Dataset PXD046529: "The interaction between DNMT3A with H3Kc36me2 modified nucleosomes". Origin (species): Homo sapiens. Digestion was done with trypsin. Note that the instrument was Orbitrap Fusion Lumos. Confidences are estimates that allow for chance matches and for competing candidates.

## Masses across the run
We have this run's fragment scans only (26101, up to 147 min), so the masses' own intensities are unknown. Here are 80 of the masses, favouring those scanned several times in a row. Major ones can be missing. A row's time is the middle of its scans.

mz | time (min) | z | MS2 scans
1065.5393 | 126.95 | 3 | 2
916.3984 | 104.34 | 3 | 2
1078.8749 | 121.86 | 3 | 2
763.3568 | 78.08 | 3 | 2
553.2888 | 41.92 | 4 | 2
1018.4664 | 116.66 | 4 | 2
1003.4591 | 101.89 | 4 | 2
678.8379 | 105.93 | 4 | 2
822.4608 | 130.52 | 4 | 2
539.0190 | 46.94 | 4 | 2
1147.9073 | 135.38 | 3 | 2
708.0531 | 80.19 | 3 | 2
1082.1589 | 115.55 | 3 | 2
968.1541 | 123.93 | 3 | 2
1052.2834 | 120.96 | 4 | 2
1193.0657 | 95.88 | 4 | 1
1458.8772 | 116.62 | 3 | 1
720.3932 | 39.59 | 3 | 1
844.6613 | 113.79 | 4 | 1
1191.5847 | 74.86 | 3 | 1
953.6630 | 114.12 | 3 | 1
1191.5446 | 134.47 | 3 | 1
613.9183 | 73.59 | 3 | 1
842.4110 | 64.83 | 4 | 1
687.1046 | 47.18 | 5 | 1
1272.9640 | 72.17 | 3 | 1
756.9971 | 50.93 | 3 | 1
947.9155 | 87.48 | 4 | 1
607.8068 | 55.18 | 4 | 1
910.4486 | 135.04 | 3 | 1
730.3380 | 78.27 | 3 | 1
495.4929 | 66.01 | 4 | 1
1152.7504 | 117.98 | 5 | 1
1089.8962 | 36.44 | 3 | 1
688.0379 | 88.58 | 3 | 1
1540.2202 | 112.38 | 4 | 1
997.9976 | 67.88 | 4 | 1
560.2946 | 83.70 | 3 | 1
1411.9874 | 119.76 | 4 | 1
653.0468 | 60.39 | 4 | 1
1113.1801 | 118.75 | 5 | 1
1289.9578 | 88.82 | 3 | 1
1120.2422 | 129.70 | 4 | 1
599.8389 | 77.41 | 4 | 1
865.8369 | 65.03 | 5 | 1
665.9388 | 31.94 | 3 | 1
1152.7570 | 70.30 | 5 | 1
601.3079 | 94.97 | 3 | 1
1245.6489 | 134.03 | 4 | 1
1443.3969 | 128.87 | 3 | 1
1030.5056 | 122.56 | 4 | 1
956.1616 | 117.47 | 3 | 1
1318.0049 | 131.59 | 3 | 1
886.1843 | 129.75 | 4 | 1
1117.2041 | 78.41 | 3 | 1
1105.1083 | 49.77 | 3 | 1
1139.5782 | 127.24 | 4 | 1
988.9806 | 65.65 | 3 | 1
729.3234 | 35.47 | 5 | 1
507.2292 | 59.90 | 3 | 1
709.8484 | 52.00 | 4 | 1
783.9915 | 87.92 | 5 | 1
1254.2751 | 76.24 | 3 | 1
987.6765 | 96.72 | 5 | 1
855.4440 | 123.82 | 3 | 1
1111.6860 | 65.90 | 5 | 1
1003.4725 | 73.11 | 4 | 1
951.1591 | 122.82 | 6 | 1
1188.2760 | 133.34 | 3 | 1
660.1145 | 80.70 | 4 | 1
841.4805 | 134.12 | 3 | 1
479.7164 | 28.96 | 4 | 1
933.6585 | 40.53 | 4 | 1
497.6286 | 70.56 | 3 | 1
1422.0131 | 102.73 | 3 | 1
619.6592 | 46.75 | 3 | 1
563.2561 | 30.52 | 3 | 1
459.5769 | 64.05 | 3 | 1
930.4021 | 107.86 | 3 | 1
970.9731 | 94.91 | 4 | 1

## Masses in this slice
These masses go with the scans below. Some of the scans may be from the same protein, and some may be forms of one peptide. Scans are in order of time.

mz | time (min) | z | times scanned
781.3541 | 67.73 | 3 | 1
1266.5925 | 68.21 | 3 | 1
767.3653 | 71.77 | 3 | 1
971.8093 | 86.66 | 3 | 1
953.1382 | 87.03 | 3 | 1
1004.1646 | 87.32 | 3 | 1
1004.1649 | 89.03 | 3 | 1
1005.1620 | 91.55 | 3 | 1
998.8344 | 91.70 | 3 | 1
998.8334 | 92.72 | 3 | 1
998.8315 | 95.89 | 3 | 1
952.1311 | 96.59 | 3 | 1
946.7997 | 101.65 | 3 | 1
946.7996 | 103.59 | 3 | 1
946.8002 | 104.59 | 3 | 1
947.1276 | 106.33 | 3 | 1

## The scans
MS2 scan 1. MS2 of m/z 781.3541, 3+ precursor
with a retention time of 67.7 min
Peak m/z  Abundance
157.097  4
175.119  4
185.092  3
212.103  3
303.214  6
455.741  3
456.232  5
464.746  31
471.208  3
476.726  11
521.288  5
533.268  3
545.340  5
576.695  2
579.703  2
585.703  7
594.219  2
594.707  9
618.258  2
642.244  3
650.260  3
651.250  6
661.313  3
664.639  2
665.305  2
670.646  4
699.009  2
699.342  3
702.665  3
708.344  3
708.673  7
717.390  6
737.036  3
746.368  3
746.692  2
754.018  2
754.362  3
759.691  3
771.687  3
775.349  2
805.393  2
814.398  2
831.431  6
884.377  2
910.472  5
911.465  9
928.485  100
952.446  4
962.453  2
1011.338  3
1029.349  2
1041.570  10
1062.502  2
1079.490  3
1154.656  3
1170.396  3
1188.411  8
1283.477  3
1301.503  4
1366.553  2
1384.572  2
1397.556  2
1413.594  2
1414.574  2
Likeliest peptide: SPSM(+15.99)AQDSGASELLPNGDLEKR plus an aluminium ion in place of three protons (+23.958 Da), site not determined
ID confidence: probable, 90%
Fragment ions:
157.097 → a2
175.119 → y1
185.092 → b2
212.103 → internal PN
303.214 → y2
455.741 → y8-H2O^2+
456.232 → y8-NH3^2+
464.746 → y8^2+
521.288 → y9^2+
545.340 → y4
618.258 → b6
717.390 → y6
775.349 → p-H2O^3+
814.398 → y7-NH3
831.431 → y7
910.472 → y8-H2O
911.465 → y8-NH3
928.485 → y8
962.453 → y18^2+
1041.570 → y9
1079.490 → y20^2+
1154.656 → y10
1170.396 → b12-H2O
1188.411 → b12
1283.477 → b13-H2O
1397.556 → b14-NH3
1414.574 → b14

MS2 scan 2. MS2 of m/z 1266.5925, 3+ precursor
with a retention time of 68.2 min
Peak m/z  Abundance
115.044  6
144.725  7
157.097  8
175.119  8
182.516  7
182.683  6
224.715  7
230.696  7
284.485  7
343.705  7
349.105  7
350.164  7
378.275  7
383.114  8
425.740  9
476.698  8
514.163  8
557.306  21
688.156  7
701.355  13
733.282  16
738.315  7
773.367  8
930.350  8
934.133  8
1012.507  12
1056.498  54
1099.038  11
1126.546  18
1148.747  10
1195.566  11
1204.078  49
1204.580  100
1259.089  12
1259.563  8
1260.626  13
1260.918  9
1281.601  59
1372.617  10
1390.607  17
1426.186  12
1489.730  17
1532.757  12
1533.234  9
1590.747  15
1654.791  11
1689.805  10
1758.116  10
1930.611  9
Likeliest peptide: SPSM(+15.99)AQDSGASELLPNGDLEKRSEPQPEEGSPAGGQK picked at isotope +1
ID confidence: likely, 70%
Also possible: SPSM(+15.99)AQDSGASELLPN(+0.98)GDLEKRSEPQPEEGSPAGGQK, unlikely, 15%
Fragment ions under the best match:
157.097 → a2
557.306 → y6
701.355 → y8
733.282 → b7
930.350 → b10-H2O
1012.507 → y19^2+
1056.498 → y11
1195.566 → y23-NH3^2+
1204.078 → y23^2+
1204.580 → y23^2+ M+1
1260.626 → y24^2+
1281.601 → y13
1372.617 → b14-H2O
1390.607 → b14
1532.757 → y30^2+
1689.805 → y33^2+

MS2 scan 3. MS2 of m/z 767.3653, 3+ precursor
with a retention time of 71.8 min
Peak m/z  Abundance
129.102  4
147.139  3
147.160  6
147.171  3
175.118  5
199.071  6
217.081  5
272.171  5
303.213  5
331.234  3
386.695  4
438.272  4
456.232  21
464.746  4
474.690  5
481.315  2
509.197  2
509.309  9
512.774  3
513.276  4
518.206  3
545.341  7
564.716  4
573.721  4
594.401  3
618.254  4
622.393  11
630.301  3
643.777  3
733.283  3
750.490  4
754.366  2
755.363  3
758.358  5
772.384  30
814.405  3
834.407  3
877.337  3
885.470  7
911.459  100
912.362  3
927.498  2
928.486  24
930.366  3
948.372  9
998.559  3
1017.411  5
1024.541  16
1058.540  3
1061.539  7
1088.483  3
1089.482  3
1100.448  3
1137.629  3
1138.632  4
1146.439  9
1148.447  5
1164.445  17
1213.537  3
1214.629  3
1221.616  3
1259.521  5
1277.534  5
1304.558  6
Likeliest peptide: not identified

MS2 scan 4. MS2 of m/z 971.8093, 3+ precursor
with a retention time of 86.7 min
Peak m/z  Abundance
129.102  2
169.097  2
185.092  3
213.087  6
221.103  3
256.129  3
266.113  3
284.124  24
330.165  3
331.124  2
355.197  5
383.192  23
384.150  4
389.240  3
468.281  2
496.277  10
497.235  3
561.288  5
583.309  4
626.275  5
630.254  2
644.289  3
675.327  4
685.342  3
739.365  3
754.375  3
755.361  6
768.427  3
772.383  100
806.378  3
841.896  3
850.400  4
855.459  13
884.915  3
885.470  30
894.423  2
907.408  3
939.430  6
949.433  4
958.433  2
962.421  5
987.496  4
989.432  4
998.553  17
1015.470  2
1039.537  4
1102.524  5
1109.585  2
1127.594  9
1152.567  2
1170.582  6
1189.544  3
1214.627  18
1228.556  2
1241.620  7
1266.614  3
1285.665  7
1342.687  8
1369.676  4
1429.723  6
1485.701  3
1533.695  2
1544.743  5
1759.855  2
Likeliest peptide: DPAVISK(+57.02)SPSMAQDSGASELLPNGDLEK
ID confidence: probable, 90%
Fragment ions:
129.102 → y1-H2O
169.097 → internal PA
185.092 → a2
213.087 → b2
256.129 → a3
266.113 → b3-H2O
284.124 → b3
330.165 → internal SEL
331.124 → internal QDS
355.197 → a4
383.192 → b4
384.150 → internal PNGD
389.240 → y3
468.281 → a5
496.277 → b5
497.235 → internal PNGDL
561.288 → y5
583.309 → b6
626.275 → internal PNGDLE
630.254 → internal PSMAQD
675.327 → y6
685.342 → b13^2+
754.375 → y7-H2O
755.361 → y7-NH3
768.427 → b7
772.383 → y7
841.896 → b17-NH3^2+
850.400 → b17^2+
855.459 → b8
884.915 → b18-H2O^2+
885.470 → y8
949.433 → b19-H2O^2+
958.433 → b19^2+
998.553 → y9
1039.537 → b10
1109.585 → y10-H2O
1127.594 → y10
1152.567 → b11-H2O
1170.582 → b11
1214.627 → y11
1241.620 → b12
1285.665 → y12
1342.687 → y13
1369.676 → b13
1429.723 → y14
1544.743 → y15

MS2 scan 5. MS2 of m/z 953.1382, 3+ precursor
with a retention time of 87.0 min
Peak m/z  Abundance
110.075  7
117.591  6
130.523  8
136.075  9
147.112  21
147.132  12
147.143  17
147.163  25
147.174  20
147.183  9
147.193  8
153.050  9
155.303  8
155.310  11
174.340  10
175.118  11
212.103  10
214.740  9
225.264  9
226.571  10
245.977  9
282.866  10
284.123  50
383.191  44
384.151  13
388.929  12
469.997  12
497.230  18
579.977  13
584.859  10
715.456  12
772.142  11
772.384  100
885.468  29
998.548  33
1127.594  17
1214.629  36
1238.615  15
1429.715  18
Likeliest peptide: DPAVISKSPSMAQDSGASELLPNGDLEK picked at isotope +1
ID confidence: probable, 90%
Fragment ions:
147.112 → y1
212.103 → internal PN
284.123 → b3
383.191 → b4
384.151 → internal PNGD
772.384 → y7
885.468 → y8
998.548 → y9
1127.594 → y10
1214.629 → y11
1429.715 → y14

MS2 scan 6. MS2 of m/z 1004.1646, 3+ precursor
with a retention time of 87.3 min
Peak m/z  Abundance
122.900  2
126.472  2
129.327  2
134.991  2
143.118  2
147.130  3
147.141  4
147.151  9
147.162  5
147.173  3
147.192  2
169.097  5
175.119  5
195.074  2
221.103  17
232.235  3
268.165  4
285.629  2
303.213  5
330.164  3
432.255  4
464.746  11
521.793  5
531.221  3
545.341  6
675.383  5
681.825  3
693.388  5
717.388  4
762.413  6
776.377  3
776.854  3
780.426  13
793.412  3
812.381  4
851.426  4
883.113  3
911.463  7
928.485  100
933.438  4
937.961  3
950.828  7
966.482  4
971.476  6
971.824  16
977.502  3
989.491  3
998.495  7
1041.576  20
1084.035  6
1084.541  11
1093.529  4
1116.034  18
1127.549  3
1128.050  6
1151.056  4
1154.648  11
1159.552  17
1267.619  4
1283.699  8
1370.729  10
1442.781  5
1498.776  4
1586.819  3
Against scan 1, the neutral mass is about 668.43 Da heavier. Shared peaks include scan 1's y1, y2, y4, y6, y8, y8^2+, y9 and y10.
Likeliest peptide: D(-18.01)PAVISKSPSM(+15.99)AQDSGASELLPNGDLEKR
ID confidence: likely, 65%
Also possible: DPAVIS(-18.01)KSPSM(+15.99)AQDSGASELLPNGDLEKR, unlikely, 20%
Fragment ions under the best match:
169.097 → internal PA
175.119 → y1
195.074 → b2
268.165 → internal PAV
303.213 → y2
330.164 → internal SEL
432.255 → y3
464.746 → y8^2+
531.221 → internal PSM(+15.99)AQ
545.341 → y4
675.383 → b7-H2O
693.388 → b7
717.388 → y6
762.413 → b8-H2O
776.854 → b16-NH3^2+
780.426 → b8
793.412 → y15^2+
911.463 → y8-NH3
928.485 → y8
971.824 → y28^3+
998.495 → p-NH3^3+
1041.576 → y9
1084.035 → y21-CH4SO^2+
1084.541 → y21-CH4SO^2+ M+1
1093.529 → b11-H2O
1116.034 → y21^2+
1127.549 → y22-CH4SO^2+
1128.050 → y22-CH4SO^2+ M+1
1154.648 → y10
1159.552 → y22^2+
1283.699 → y11
1370.729 → y12
1498.776 → y14

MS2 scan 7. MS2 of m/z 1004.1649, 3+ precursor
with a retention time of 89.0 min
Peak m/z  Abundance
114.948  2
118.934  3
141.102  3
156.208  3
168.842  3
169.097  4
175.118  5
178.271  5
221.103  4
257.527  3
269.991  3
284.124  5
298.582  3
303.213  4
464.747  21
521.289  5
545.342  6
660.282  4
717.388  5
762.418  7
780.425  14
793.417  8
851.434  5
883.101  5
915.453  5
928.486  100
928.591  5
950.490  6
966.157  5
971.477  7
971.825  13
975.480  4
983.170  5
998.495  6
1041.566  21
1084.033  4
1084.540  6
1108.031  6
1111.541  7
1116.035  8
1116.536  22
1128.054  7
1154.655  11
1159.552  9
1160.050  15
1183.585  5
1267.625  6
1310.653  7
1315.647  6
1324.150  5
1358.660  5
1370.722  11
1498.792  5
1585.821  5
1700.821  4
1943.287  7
Relative to scan 1, this peptide measures about 668.43 Da heavier. Shared peaks include that scan's y2, y4, y6, y8, y8^2+, y9, y9^2+ and y10.
Likeliest peptide: DPAVIS(-18.01)KSPSM(+15.99)AQDSGASELLPNGDLEKR
ID confidence: likely, 75%
Fragment ions:
141.102 → internal PA-CO
169.097 → internal PA
175.118 → y1
284.124 → b3
303.213 → y2
464.747 → y8^2+
521.289 → y9^2+
545.342 → y4
717.388 → y6
762.418 → b8-H2O
780.425 → b8
793.417 → y15^2+
928.486 → y8
950.490 → y18^2+
998.495 → p-NH3^3+
1041.566 → y9
1084.033 → y21-CH4SO^2+
1084.540 → y21-CH4SO^2+ M+1
1111.541 → b11
1116.035 → y21^2+
1154.655 → y10
1159.552 → y22^2+
1160.050 → y22^2+ M+1
1310.653 → b13
1370.722 → y12
1498.792 → y14
1585.821 → y15
1700.821 → y16

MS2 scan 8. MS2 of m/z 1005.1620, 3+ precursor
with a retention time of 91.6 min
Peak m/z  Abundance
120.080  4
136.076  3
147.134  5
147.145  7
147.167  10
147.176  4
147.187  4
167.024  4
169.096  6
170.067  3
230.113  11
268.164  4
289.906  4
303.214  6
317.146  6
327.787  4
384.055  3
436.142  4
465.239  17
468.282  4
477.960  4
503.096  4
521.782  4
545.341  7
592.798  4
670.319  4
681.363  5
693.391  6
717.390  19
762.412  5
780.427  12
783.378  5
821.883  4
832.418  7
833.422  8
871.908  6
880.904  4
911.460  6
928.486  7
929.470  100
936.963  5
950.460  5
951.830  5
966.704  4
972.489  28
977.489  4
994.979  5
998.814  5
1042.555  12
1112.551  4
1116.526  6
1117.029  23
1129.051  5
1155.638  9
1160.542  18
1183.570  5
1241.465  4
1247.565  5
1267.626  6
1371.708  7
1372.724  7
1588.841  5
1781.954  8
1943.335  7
Against scan 1, the neutral mass is about 671.42 Da heavier. Shared peaks include scan 1's y2, y4 and y6.
Likeliest peptide: DPAVISKSPSMAQDSGASELLPN(+0.98)GDLEKR
ID confidence: probable, 90%
Fragment ions:
169.096 → internal PA
268.164 → internal PAV
303.214 → y2
465.239 → y8^2+
468.282 → internal PAVIS
521.782 → y9^2+
545.341 → y4
592.798 → b12^2+
693.391 → b7-H2O
717.390 → y6
780.427 → b8-H2O
832.418 → y7
911.460 → y8-H2O
929.470 → y8
1042.555 → y9
1155.638 → y10
1371.708 → y12

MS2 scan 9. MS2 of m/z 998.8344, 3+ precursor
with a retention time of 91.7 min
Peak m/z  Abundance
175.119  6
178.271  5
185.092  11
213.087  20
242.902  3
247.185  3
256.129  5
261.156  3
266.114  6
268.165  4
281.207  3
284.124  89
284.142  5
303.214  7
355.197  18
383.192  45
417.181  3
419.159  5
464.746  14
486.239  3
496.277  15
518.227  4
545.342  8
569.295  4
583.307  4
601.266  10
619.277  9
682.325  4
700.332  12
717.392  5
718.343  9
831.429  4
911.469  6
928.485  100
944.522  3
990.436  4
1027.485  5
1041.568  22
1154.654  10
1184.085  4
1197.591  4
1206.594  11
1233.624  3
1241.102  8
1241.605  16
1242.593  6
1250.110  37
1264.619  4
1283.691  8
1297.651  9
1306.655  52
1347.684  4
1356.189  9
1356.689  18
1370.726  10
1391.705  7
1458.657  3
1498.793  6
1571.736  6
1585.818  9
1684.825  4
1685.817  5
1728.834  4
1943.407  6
Likeliest peptide: DPAVISKSPSMAQD(-18.01)SGASELLPNGDLEKR
ID confidence: unlikely, 30%
Also possible: DPAVISKS(-18.01)PSMAQDSGASELLPNGDLEKR, unlikely, 25%; DPAVISKSPS(-18.01)MAQDSGASELLPNGDLEKR, unlikely, 25%
Fragment ions under the best match:
175.119 → y1
185.092 → a2
213.087 → b2
256.129 → a3
266.114 → b3-H2O
268.165 → internal PAV
284.124 → b3
303.214 → y2
355.197 → a4
383.192 → b4
464.746 → y8^2+
496.277 → b5
545.342 → y4
583.307 → b6
717.392 → y6
831.429 → y7
928.485 → y8
1041.568 → y9
1154.654 → y10
1197.591 → y23-H2O^2+
1206.594 → y23^2+
1241.102 → y24-H2O^2+
1241.605 → y24-NH3^2+
1250.110 → y24^2+
1283.691 → y11
1297.651 → y25-H2O^2+
1306.655 → y25^2+
1347.684 → y26-NH3^2+
1356.189 → y26^2+
1356.689 → y26^2+ M+1
1370.726 → y12
1391.705 → y27^2+
1498.793 → y14
1585.818 → y15

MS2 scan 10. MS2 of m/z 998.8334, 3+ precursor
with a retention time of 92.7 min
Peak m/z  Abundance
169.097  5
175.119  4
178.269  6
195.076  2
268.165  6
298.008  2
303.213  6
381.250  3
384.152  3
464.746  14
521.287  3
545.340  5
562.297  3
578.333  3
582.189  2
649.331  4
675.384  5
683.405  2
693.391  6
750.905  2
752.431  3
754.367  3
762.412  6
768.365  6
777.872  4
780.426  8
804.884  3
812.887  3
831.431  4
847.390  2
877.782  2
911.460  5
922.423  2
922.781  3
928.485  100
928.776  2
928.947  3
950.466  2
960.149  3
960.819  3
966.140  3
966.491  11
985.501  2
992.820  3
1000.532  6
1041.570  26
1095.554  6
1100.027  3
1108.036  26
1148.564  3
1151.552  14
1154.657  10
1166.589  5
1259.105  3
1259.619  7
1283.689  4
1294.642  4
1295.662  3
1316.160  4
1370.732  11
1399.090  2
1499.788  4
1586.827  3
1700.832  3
Compared with scan 1, this peptide measures about 652.44 Da heavier. The peaks in common include scan 1's y2, y4, y7, y8, y8^2+, y9, y9^2+ and y10.
Likeliest peptide: D(-18.01)PAVISKSPSMAQDSGASELLPNGDLEKR
ID confidence: probable, 85%
Fragment ions:
169.097 → internal PA
175.119 → y1
195.076 → b2
268.165 → internal PAV
303.213 → y2
381.250 → internal PAVI
384.152 → internal PNGD
464.746 → y8^2+
521.287 → y9^2+
545.340 → y4
675.384 → b7-H2O
693.391 → b7
752.431 → a8
762.412 → b8-H2O
768.365 → b16-H2O^2+
780.426 → b8
812.887 → b17^2+
831.431 → y7
847.390 → b18-H2O^2+
911.460 → y8-NH3
928.485 → y8
950.466 → y18^2+
966.491 → y28^3+
992.820 → p-H2O^3+
1041.570 → y9
1095.554 → b11
1108.036 → y21^2+
1148.564 → b12-H2O
1151.552 → y22^2+
1154.657 → y10
1166.589 → b12
1259.105 → y24^2+
1283.689 → y11
1294.642 → b13
1370.732 → y12
1700.832 → y16

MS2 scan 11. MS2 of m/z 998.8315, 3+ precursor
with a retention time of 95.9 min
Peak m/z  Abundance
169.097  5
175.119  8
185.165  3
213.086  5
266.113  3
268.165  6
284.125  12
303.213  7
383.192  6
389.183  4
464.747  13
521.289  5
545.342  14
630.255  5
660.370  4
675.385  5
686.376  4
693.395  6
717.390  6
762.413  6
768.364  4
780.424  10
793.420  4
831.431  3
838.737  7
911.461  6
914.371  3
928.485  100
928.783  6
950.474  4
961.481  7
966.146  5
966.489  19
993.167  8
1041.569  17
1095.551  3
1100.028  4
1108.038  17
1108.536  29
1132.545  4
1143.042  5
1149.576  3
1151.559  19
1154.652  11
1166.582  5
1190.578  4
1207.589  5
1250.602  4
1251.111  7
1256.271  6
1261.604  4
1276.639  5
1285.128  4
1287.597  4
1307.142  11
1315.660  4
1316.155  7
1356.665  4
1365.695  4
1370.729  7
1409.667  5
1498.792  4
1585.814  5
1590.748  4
Same precursor as scan 10, but 3 min later. A modification may sit on another residue here, which would move the fragments between the two sites. Shared peaks include that scan's y8^2+, y9, y9^2+, y10, y12, y18^2+, y21^2+ and y22^2+.
Likeliest peptide: DPAVIS(-18.01)KSPSMAQDSGASELLPNGDLEKR
ID confidence: probable, 85%
Fragment ions:
169.097 → internal PA
175.119 → y1
213.086 → b2
266.113 → b3-H2O
268.165 → internal PAV
284.125 → b3
303.213 → y2
383.192 → b4
464.747 → y8^2+
521.289 → y9^2+
545.342 → y4
630.255 → internal PSMAQD
660.370 → y5
675.385 → b7-H2O
693.395 → b7
717.390 → y6
762.413 → b8-H2O
768.364 → b16-H2O^2+
780.424 → b8
793.420 → y15^2+
831.431 → y7
911.461 → y8-NH3
928.485 → y8
950.474 → y18^2+
993.167 → p-NH3^3+
1041.569 → y9
1095.551 → b11
1108.038 → y21^2+
1108.536 → y21^2+ M+1
1143.042 → y22-NH3^2+
1151.559 → y22^2+
1154.652 → y10
1166.582 → b12
1276.639 → b13-H2O
1370.729 → y12
1409.667 → b14
1498.792 → y14
1585.814 → y15

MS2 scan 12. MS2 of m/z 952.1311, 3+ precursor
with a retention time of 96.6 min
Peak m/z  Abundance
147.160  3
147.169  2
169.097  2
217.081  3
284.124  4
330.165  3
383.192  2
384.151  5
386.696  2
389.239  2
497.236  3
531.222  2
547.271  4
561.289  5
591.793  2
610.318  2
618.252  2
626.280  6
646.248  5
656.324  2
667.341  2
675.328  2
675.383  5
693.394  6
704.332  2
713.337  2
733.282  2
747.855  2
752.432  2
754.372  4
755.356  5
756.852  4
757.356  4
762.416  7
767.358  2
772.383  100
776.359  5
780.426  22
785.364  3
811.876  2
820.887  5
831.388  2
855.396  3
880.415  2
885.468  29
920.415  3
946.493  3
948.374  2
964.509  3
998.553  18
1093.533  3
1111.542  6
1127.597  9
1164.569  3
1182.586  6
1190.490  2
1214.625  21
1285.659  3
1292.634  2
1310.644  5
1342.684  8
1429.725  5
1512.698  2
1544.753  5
Against scan 4, this peptide measures about 59.03 Da lighter. Shared peaks include scan 4's y8, y9, y10, y11, y12, y13, y14 and y15. Shifted by that mass, divided by the ion's charge: scan 4's b11 to 1111.542, b12 to 1182.586, b13 to 1310.644, b17^2+ to 820.887.
Likeliest peptide: DPAVIS(-18.01)KSPSM(+15.99)AQDSGASELLPNGDLEK
ID confidence: likely, 80%
Also possible: DPAVISKS(-18.01)PSM(+15.99)AQDSGASELLPNGDLEK, unlikely, 5%
Fragment ions under the best match:
169.097 → internal PA
217.081 → internal SE
284.124 → b3
330.165 → internal SEL
383.192 → b4
384.151 → internal PNGD
386.696 → y7^2+
389.239 → y3
497.236 → internal PNGDL
531.222 → internal PSM(+15.99)AQ
547.271 → b11-H2O^2+
561.289 → y5
591.793 → b12^2+
626.280 → internal PNGDLE
646.248 → internal PSM(+15.99)AQD
675.328 → y6
675.383 → b7-H2O
693.394 → b7
704.332 → b14-H2O^2+
713.337 → b14^2+
747.855 → b15-H2O^2+
752.432 → a8
754.372 → y7-H2O
755.356 → y7-NH3
756.852 → b15^2+
757.356 → b15^2+ M+1
762.416 → b8-H2O
772.383 → y7
776.359 → b16-H2O^2+
780.426 → b8
785.364 → b16^2+
811.876 → b17-H2O^2+
820.887 → b17^2+
855.396 → b18-H2O^2+
885.468 → y8
920.415 → b19-NH3^2+
946.493 → b10-H2O
964.509 → b10
998.553 → y9
1093.533 → b11-H2O
1111.542 → b11
1127.597 → y10
1164.569 → b12-H2O
1182.586 → b12
1214.625 → y11
1285.659 → y12
1292.634 → b13-H2O
1310.644 → b13
1342.684 → y13
1429.725 → y14
1512.698 → b15
1544.753 → y15

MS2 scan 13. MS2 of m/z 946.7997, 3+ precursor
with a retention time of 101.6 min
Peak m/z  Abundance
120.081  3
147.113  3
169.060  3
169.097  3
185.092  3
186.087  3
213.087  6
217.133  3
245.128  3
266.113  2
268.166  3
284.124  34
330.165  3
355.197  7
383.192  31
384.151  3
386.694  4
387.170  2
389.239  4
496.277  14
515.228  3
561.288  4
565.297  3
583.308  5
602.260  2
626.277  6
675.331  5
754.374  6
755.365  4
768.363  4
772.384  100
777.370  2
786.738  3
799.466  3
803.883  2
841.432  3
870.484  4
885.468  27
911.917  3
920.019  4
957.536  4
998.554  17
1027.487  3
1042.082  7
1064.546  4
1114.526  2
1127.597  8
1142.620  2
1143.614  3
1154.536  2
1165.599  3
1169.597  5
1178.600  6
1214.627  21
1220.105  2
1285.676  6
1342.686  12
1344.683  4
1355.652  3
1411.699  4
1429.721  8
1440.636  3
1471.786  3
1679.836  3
Likeliest peptide: DPAVISKSPSMAQD(-18.01)SGASELLPNGDLEK
ID confidence: unlikely, 20%
Also possible: DPAVISKS(-18.01)PSMAQDSGASELLPNGDLEK, unlikely, 15%; DPAVISKSPS(-18.01)MAQDSGASELLPNGDLEK, unlikely, 15%; DPAVISKSPSMAQDS(-18.01)GASELLPNGDLEK, unlikely, 5%
Fragment ions under the best match:
147.113 → y1
169.097 → internal PA
185.092 → a2
213.087 → b2
266.113 → b3-H2O
268.166 → internal PAV
284.124 → b3
330.165 → internal SEL
355.197 → a4
383.192 → b4
384.151 → internal AQD(-18.01)S
386.694 → y7^2+
387.170 → internal PSMA
389.239 → y3
496.277 → b5
515.228 → internal PSMAQ
561.288 → y5
565.297 → b6-H2O
583.308 → b6
626.277 → internal PNGDLE
675.331 → y6
754.374 → y7-H2O
768.363 → b16-H2O^2+
772.384 → y7
777.370 → b16^2+
803.883 → b17-H2O^2+
885.468 → y8
911.917 → b19-H2O^2+
998.554 → y9
1127.597 → y10
1214.627 → y11
1342.686 → y13
1411.699 → y14-H2O
1429.721 → y14

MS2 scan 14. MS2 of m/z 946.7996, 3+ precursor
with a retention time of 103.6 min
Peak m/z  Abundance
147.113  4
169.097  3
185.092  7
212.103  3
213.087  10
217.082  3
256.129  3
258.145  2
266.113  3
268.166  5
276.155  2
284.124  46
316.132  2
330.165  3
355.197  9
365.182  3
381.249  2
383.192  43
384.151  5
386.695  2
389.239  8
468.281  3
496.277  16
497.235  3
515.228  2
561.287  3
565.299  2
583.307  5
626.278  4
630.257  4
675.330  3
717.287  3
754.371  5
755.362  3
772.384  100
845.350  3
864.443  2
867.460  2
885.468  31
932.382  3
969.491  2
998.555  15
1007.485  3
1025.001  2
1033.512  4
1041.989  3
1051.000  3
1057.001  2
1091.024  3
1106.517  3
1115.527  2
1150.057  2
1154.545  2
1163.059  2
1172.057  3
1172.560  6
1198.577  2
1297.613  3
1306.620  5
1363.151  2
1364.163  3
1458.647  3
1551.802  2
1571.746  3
Likeliest peptide: no peptide assigned

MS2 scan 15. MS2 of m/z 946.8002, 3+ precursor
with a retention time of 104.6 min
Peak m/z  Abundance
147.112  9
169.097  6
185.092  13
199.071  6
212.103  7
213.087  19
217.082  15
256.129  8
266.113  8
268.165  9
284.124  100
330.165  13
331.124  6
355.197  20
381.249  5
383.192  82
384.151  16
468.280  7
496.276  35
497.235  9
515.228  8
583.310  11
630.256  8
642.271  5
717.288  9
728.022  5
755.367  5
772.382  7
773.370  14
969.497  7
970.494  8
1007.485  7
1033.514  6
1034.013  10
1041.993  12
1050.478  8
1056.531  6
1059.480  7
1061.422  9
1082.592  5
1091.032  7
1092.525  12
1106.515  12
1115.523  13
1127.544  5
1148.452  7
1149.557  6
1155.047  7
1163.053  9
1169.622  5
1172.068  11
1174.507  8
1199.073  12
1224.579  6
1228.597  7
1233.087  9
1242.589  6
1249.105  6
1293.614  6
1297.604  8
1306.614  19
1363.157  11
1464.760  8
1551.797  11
Likeliest peptide: no confident match

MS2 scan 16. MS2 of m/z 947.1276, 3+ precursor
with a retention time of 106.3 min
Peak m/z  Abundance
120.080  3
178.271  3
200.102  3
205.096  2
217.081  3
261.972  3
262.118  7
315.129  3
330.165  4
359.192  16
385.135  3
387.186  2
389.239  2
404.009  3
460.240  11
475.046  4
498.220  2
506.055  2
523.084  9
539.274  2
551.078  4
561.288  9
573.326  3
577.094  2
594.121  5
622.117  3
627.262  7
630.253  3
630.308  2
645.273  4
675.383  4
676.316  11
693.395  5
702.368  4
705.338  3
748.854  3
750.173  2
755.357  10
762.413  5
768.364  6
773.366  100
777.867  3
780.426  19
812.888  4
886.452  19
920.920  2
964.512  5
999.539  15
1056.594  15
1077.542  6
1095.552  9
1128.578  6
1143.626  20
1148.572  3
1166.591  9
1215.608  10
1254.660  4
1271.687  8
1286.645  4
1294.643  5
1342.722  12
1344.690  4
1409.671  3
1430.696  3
Likeliest peptide: DPAVISKSPSMAQDSGASELLPN(-17.03)GDLEK
ID confidence: unlikely, 35%
Fragment ions:
389.239 → y3
561.288 → y5
693.395 → b7-H2O
705.338 → b14-H2O^2+
748.854 → b15-H2O^2+
755.357 → y7
777.867 → b16-NH3^2+
780.426 → b8-H2O
812.888 → b17-H2O^2+
920.920 → b19-H2O^2+
964.512 → b10-H2O
1095.552 → b11-H2O
1166.591 → b12-H2O
1294.643 → b13-H2O
1409.671 → b14-H2O

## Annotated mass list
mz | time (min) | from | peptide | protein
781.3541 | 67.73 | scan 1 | SPSM(+15.99)AQDSGASELLPNGDLEKR with an aluminium ion in place of three protons (+23.958 Da); the site is not settled | DNMT3A
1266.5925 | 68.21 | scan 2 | SPSM(+15.99)AQDSGASELLPNGDLEKRSEPQPEEGSPAGGQK picked at isotope +1 (uncertain) | DNMT3A
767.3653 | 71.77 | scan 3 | unknown | -
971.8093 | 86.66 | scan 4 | DPAVISK(+57.02)SPSMAQDSGASELLPNGDLEK | DNMT3A
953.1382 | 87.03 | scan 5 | DPAVISKSPSMAQDSGASELLPNGDLEK picked at isotope +1 | DNMT3A
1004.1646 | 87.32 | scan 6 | D(-18.01)PAVISKSPSM(+15.99)AQDSGASELLPNGDLEKR (uncertain) | DNMT3A, if the peptide is right
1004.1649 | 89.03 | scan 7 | DPAVIS(-18.01)KSPSM(+15.99)AQDSGASELLPNGDLEKR (uncertain) | DNMT3A, if the peptide is right
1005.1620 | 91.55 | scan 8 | DPAVISKSPSMAQDSGASELLPN(+0.98)GDLEKR | DNMT3A
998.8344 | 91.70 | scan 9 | DPAVISKSPSMAQD(-18.01)SGASELLPNGDLEKR (only a guess) | DNMT3A, if the peptide is right
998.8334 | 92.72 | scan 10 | D(-18.01)PAVISKSPSMAQDSGASELLPNGDLEKR | DNMT3A
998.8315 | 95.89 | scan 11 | DPAVIS(-18.01)KSPSMAQDSGASELLPNGDLEKR | DNMT3A
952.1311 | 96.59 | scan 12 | DPAVIS(-18.01)KSPSM(+15.99)AQDSGASELLPNGDLEK (site uncertain) | DNMT3A
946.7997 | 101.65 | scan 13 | DPAVISKSPSMAQD(-18.01)SGASELLPNGDLEK (only a guess) | DNMT3A, if the peptide is right
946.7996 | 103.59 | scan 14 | unknown | -
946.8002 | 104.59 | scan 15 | unknown | -
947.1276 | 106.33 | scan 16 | DPAVISKSPSMAQDSGASELLPN(-17.03)GDLEK (only a guess) | DNMT3A, if the peptide is right

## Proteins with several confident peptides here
- Scans 1, 2, 4, 5, 8, 10, 11 and 12: 4 peptides of DNA (cytosine-5)-methyltransferase 3A (DNMT3A, Q9Y6K1). These scans cover residues 68-111 of its 912 residues. Scans 6, 7, 9, 13 and 16 may belong here too.